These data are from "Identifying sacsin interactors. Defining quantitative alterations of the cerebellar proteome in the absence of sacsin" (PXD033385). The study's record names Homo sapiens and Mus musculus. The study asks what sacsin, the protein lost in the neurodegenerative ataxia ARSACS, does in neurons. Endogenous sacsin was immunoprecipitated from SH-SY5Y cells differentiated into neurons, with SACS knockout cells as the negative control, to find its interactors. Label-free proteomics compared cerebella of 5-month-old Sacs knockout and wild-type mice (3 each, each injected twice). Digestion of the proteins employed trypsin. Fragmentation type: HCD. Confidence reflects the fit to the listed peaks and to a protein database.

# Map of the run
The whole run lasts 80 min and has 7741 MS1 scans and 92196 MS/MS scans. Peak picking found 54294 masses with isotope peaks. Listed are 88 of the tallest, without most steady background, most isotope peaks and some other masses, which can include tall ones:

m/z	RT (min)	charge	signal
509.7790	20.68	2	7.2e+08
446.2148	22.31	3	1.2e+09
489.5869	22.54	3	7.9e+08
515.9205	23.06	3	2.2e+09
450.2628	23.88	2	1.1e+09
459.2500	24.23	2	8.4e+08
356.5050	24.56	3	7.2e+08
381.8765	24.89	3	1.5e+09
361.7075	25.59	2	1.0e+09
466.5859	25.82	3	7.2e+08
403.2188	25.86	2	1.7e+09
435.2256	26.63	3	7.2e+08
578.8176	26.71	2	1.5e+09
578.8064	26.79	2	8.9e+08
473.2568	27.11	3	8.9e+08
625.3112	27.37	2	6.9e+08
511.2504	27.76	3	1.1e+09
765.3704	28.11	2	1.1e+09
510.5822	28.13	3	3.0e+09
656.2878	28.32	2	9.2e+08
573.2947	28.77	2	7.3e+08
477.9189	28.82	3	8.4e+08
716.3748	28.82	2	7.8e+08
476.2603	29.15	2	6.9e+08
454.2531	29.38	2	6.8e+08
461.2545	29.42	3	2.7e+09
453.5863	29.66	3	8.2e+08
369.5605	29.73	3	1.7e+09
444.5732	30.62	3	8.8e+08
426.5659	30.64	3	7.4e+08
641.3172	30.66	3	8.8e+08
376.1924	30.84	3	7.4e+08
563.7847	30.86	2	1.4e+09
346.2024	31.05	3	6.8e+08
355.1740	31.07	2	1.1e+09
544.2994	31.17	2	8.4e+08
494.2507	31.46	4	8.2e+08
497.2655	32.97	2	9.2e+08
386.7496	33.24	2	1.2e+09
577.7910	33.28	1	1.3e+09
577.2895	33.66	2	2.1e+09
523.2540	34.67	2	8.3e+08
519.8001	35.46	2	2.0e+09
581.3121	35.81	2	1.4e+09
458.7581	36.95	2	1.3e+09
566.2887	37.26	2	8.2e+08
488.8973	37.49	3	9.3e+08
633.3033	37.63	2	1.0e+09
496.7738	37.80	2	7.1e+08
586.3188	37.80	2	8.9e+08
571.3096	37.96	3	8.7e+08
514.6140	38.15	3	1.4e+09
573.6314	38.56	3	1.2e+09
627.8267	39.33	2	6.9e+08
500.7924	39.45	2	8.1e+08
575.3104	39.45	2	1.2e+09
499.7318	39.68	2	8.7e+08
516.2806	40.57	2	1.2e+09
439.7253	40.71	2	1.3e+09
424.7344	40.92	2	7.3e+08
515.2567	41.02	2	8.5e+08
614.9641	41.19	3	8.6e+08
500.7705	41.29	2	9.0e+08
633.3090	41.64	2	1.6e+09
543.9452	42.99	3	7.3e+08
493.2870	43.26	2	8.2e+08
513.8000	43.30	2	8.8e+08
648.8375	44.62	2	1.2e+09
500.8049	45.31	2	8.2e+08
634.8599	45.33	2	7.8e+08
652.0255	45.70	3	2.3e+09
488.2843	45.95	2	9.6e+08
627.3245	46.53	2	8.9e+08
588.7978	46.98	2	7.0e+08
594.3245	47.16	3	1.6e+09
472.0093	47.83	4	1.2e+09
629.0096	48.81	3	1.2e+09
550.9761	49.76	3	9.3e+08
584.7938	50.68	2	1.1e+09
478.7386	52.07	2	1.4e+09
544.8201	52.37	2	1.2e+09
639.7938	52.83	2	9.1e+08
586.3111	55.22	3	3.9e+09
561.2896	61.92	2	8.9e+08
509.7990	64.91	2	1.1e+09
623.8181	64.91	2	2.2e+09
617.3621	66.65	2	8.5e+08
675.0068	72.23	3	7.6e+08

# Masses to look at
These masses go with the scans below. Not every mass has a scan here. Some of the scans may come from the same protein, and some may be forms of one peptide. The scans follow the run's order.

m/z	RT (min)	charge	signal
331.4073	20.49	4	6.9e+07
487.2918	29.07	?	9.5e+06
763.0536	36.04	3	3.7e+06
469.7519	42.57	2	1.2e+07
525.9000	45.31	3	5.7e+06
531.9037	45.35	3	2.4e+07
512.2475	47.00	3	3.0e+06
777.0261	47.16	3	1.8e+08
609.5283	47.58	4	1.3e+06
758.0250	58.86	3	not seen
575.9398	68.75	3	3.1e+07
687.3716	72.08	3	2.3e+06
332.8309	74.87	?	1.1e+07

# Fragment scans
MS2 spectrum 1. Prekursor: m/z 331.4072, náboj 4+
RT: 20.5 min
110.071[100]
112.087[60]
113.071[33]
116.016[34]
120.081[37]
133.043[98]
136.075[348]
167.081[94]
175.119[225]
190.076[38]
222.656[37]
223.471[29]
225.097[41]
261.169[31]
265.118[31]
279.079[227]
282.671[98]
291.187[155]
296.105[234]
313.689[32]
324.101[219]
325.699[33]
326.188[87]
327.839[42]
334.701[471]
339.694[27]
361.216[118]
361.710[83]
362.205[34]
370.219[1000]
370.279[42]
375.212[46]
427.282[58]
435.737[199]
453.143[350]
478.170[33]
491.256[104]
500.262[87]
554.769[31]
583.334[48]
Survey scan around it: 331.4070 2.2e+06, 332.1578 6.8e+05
Assigned peaks:
ion	m/z
y1	175.119
y3^2	222.656
y4^2	291.187
y5^2	334.701
y5^3	223.471
y6^2	370.219
y7^2	435.737
y8^2	500.262
b2	324.101
b3	453.143
y3-17	427.282
y4-17^2	282.671
y5-18^2	325.699
y5-17^2	326.188
y6-18^2	361.216
y6-17^2	361.710
y8-18^2	491.256
a1	133.043
a2	296.105
internal-SH	225.097
immonium H	110.071
immonium R-17	112.087
immonium Y	136.075
Suggested sequence: C[Carbamidomethyl]YEMASHLRR [99%]

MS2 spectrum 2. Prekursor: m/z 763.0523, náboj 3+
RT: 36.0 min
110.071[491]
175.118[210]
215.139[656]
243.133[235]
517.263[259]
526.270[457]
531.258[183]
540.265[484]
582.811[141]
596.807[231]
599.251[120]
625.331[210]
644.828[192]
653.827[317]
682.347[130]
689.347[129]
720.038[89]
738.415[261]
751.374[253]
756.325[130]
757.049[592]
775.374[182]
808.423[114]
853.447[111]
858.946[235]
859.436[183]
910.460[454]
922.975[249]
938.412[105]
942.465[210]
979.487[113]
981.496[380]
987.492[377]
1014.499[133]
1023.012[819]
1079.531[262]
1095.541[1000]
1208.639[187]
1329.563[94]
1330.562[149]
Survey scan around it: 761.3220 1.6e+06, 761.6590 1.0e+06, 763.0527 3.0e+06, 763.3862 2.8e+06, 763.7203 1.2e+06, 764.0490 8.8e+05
Assigned peaks:
ion	m/z
y1	175.118
y5	625.331
y6	738.415
y7	853.447
y8	910.460
y9	981.496
y10	1095.541
y11	1208.639
y14^2	808.423
y15^2	858.946
y16^2	922.975
y17^2	987.492
y18^2	1023.012
y18^3	682.347
y19^3	720.038
b2	243.133
b8	942.465
b9	1079.531
b9^2	540.265
b10^2	596.807
b11^2	653.827
b12^2	689.347
b14^2	775.374
y18-17^2	1014.499
b9-18^2	531.258
b11-18^2	644.828
a2	215.139
prec-18^3	757.049
immonium H	110.071
Suggested sequence: ELAEQTRNHLNAGDITYSVR [99%]

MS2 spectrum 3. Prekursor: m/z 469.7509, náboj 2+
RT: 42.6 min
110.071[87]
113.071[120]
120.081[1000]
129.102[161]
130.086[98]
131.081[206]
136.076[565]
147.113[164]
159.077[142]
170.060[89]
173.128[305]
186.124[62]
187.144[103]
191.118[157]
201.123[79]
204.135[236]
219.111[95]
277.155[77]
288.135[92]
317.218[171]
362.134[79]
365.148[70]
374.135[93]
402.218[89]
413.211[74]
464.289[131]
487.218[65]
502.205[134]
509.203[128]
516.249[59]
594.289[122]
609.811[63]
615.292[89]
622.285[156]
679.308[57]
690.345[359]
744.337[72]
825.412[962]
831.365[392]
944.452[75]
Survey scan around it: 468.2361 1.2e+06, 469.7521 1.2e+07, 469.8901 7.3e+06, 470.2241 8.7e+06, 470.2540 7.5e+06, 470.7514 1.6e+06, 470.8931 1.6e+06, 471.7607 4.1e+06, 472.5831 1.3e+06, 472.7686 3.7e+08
Assigned peaks:
ion	m/z
y1	147.113
y2	204.135
y3	317.218
y4	464.289
y7	825.412
y7^2	413.211
b2	277.155
b5	622.285
y1-18	129.102
y1-17	130.086
y2-18	186.124
a5	594.289
internal-YS[Dehydrated]E	362.134
internal-YS[Dehydrated]EF	509.203
immonium F	120.081
immonium Y	136.076
Suggested sequence: LYS[Dehydrated]EFLGK [55%] or LYSE[Dehydrated]FLGK [35%]
Same sequence; the site is what is uncertain.

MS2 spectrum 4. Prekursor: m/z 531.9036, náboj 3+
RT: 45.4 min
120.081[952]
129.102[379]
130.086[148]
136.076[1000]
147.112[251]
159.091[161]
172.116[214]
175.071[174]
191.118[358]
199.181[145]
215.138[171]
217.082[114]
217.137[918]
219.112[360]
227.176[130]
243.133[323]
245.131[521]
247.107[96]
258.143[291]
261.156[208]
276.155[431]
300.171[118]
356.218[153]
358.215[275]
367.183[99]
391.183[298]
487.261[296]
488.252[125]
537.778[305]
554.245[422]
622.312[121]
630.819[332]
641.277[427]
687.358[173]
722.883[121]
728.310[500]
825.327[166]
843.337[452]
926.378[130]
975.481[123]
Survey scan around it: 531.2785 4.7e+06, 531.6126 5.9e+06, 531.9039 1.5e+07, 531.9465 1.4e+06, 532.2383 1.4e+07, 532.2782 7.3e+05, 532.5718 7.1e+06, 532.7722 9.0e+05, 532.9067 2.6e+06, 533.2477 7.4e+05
Assigned peaks:
ion	m/z
y1	147.112
y2	276.155
y3	391.183
y4	554.245
y5	641.277
y6	728.310
y7	843.337
b2	245.131
b3	358.215
b4	487.261
y1-18	129.102
y1-17	130.086
y2-18	258.143
y7-18	825.327
y8-18	926.378
a2	217.137
internal-SS	175.071
internal-LL-28	199.181
internal-LE-28	215.138
internal-TD	217.082
internal-LL	227.176
internal-LE	243.133
internal-LLE	356.218
immonium Y	136.076
Suggested sequence: MLLEYTDSSYDEK [99%]

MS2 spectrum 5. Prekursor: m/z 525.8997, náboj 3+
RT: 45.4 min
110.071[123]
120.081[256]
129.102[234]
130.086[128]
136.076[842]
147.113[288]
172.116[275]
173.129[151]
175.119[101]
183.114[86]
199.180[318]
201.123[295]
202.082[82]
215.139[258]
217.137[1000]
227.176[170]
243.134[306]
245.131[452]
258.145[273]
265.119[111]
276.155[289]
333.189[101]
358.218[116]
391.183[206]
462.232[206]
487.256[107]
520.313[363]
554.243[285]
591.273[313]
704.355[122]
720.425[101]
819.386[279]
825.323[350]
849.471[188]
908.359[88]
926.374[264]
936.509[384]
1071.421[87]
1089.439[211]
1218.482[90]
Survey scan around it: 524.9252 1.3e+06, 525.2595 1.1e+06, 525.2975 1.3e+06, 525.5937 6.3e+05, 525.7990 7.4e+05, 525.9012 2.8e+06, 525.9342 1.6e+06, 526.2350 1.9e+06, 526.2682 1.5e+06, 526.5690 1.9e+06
Assigned peaks:
ion	m/z
y1	147.113
y2	276.155
y3	391.183
y4	554.243
y7	825.323
y8	926.374
y9	1089.439
y10	1218.482
b2	245.131
b3	358.218
b4	487.256
y1-18	129.102
y1-17	130.086
y2-18	258.145
y8-18	908.359
y9-18	1071.421
a2	217.137
internal-LL-28	199.180
internal-LE-28	215.139
internal-LL	227.176
internal-LE	243.134
internal-YT	265.119
immonium Y	136.076
Suggested sequence: MLLEYTDS[Dehydrated]SYDEK [30%] or MLLEYTDSS[Dehydrated]YDEK [30%] or MLLEYTD[Dehydrated]SSYDEK [25%]
Same sequence; the site is what is uncertain.

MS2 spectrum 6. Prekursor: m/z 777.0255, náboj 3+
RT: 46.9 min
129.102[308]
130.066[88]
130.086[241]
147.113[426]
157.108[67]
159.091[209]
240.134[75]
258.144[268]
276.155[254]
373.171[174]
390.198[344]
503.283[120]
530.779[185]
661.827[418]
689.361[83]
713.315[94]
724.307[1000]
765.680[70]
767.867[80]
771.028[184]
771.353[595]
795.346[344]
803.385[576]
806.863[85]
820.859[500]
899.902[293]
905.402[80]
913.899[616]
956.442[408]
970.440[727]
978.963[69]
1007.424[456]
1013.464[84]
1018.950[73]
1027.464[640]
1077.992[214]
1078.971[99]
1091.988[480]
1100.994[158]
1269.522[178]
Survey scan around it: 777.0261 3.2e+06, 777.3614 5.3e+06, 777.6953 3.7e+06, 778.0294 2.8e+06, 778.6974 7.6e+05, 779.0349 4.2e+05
Assigned peaks:
ion	m/z
y1	147.113
y2	276.155
y3	390.198
y4	503.283
y5	689.361
y8^2	530.779
y10^2	661.827
y12^2	767.867
y13^2	803.385
b6	724.307
b7	795.346
b9	1007.424
b11	1269.522
b12^2	713.315
b14^2	820.859
b15^2	913.899
b16^2	970.440
b17^2	1027.464
b18^2	1091.988
y1-18	129.102
y1-17	130.086
y2-18	258.144
y2-17^2	130.066
y3-17	373.171
b17-17^2	1018.950
prec-18^3	771.028
prec-17^3	771.353
immonium W	159.091
Suggested sequence: RYTMGDAPDFDRSQWLNEK [99%]

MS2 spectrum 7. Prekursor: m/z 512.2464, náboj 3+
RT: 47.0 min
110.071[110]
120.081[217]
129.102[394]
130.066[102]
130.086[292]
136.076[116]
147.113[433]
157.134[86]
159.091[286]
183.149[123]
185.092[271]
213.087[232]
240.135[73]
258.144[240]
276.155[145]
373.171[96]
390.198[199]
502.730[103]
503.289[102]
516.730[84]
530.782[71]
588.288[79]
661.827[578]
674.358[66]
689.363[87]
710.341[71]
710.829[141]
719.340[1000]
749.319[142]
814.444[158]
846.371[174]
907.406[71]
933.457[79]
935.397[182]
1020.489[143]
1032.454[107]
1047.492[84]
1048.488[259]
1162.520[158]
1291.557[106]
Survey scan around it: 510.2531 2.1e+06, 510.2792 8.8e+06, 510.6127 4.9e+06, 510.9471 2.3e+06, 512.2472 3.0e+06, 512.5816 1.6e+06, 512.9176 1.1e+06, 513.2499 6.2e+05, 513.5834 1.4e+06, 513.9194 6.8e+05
Compared with scan 6, the neutral mass is about 794.34 Da lighter. Shared peaks include scan 6's y1, y2, y3, y5, y8^2 and y10^2. Shifted by that mass, divided by the ion's charge: that scan's b9 to 213.087 (b2 here), b15^2 to 516.730 (b8^2 here).
Assigned peaks:
ion	m/z
y1	147.113
y2	276.155
y3	390.198
y5	689.363
y8^2	530.782
y9^2	588.288
y10^2	661.827
y11^2	719.340
b2	213.087
b7	846.371
b8	1032.454
b8^2	516.730
y1-18	129.102
y1-17	130.086
y2-18	258.144
y2-17^2	130.066
y3-17	373.171
y11-18^2	710.341
y11-17^2	710.829
a2	185.092
immonium F	120.081
immonium W	159.091
Suggested sequence: PDFDRSQWLNEK [99%]

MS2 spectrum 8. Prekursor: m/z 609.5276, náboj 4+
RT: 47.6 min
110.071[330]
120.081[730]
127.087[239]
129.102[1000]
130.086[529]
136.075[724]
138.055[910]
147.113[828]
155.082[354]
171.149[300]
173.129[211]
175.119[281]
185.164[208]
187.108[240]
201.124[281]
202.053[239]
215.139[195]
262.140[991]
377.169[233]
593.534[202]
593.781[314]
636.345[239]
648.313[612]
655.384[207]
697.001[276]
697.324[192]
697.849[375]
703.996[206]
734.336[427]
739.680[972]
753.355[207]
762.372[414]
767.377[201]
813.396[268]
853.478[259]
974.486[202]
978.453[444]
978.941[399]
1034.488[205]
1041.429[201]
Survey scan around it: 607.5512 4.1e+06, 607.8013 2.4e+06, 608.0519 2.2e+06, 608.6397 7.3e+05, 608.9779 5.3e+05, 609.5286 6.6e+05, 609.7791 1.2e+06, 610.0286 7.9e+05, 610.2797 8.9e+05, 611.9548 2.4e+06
Assigned peaks:
ion	m/z
y1	147.113
y2	262.140
y3	377.169
y11^2	648.313
y12^2	697.849
y13^2	762.372
y17^3	697.001
y18^3	739.680
y1-18	129.102
y1-17	130.086
b2-64	155.082
prec-64^4	593.534
internal-VS	187.108
immonium Y	136.075
prec-64^4 M+1	593.781
Suggested sequence: AM[Oxidation]QDRYMEVSGNLRDLYDDK [60%] or AMQDRYM[Oxidation]EVSGNLRDLYDDK [25%]
Same sequence; the site is what is uncertain.

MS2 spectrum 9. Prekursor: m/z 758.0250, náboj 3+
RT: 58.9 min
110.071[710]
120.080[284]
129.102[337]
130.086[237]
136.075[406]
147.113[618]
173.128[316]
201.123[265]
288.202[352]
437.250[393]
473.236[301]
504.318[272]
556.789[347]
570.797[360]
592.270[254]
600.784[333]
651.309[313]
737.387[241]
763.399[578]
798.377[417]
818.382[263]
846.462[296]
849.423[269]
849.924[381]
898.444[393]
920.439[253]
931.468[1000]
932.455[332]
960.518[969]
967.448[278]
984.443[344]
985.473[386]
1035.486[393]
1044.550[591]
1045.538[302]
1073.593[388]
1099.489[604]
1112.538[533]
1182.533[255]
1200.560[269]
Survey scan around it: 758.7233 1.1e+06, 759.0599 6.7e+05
Assigned peaks:
ion	m/z
y2	288.202
y5	651.309
y6	798.377
y8	984.443
b7	818.382
b8	931.468
b9	1044.550
y8-64	920.439
immonium F	120.080
Suggested sequence: C[Carbamidomethyl]SVIRDSLLQ[Deamidated]DGEFTM[Oxidation]DLR [35%]

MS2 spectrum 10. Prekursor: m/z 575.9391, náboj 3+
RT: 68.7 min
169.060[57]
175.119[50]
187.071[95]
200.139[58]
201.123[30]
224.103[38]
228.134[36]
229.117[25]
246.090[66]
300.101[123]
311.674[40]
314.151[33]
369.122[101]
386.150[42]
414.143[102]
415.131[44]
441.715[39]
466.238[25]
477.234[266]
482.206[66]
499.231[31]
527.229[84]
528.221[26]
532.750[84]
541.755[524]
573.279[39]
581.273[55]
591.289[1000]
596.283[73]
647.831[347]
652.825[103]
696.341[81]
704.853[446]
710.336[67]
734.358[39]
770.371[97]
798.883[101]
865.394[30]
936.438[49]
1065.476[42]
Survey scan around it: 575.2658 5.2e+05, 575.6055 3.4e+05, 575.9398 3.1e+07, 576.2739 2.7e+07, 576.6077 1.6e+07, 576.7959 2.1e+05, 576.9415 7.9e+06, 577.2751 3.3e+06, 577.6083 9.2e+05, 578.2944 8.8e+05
Assigned peaks:
ion	m/z
y1	175.119
y4	466.238
y5^2	311.674
y7^2	441.715
y8^2	477.234
y9^2	541.755
y10^2	591.289
y11^2	647.831
y12^2	704.853
y13^2	770.371
y14^2	798.883
b2	187.071
y6-17	734.358
y7-17	865.394
y8-17	936.438
y9-17	1065.476
y9-18^2	532.750
y12-17^2	696.341
b2-18	169.060
b3-18	300.101
b4-18	414.143
b4-17	415.131
b5-18	527.229
internal-NI-28	200.139
internal-VE-28	201.123
internal-NI	228.134
internal-VE	229.117
internal-MN	246.090
Suggested sequence: EGMNIVEAMERFGSR [99%]

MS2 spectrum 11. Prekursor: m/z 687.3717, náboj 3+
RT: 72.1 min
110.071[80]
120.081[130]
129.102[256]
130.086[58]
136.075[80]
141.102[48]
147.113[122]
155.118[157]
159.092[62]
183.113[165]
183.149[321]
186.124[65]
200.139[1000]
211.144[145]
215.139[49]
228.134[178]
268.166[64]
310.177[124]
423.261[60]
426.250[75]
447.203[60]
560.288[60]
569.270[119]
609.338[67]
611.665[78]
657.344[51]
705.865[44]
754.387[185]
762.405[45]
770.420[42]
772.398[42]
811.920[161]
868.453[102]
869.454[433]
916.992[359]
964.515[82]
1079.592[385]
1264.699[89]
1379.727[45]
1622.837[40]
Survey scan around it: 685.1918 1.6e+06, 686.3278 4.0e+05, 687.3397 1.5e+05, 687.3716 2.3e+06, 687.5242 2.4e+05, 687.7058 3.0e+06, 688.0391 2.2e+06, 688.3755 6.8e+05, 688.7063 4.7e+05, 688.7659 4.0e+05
Assigned peaks:
ion	m/z
y1	147.113
y2	310.177
y3	423.261
y4	609.338
y5	772.398
y6	869.454
y8	1079.592
y10	1264.699
y11	1379.727
y13	1622.837
y13^2	811.920
y14^2	868.453
y15^2	916.992
y15^3	611.665
b2	228.134
y1-18	129.102
y1-17	130.086
y16-18^2	964.515
a2	200.139
internal-LP-28	183.149
internal-GK	186.124
internal-LP	211.144
internal-PLG	268.166
internal-PYW	447.203
internal-IPYW	560.288
internal-PLGWD	569.270
internal-PIPYWL	770.420
immonium Y	136.075
immonium W	159.092
Suggested sequence: NLPLGWDGKPIPYWLYK [99%]

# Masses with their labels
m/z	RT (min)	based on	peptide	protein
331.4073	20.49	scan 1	C[Carbamidomethyl]YEMASHLRR	Pfn1
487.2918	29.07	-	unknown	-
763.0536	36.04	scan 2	ELAEQTRNHLNAGDITYSVR	Adgrl3
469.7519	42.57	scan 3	LYS[Dehydrated]EFLGK (site uncertain)	Gstm1 (or a close relative)
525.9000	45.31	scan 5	MLLEYTDS[Dehydrated]SYDEK (site uncertain)	Gstm1
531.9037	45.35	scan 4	MLLEYTDSSYDEK	Gstm1
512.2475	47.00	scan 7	PDFDRSQWLNEK	Gstm1
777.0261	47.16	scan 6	RYTMGDAPDFDRSQWLNEK	Gstm1
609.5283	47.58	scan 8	AM[Oxidation]QDRYMEVSGNLRDLYDDK (site uncertain)	Sf3a3
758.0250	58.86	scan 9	C[Carbamidomethyl]SVIRDSLLQ[Deamidated]DGEFTM[Oxidation]DLR (only a guess)	Pfn1, if the peptide is right
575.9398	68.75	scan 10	EGMNIVEAMERFGSR	Ppia
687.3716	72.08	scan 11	NLPLGWDGKPIPYWLYK	Sf3a3
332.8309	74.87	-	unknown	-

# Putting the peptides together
- Scans 3, 4, 5, 6 and 7: 4 peptides of Glutathione S-transferase Mu 1 (Gstm1, P10649). These scans cover residues 19-50 and 137-144 of its 218 residues. 1 of the peptides could also come from a close relative.
- Scans 8 and 11: 2 peptides of Splicing factor 3A subunit 3 (Sf3a3, Q9D554). These scans cover residues 45-64 and 382-398 of its 501 residues.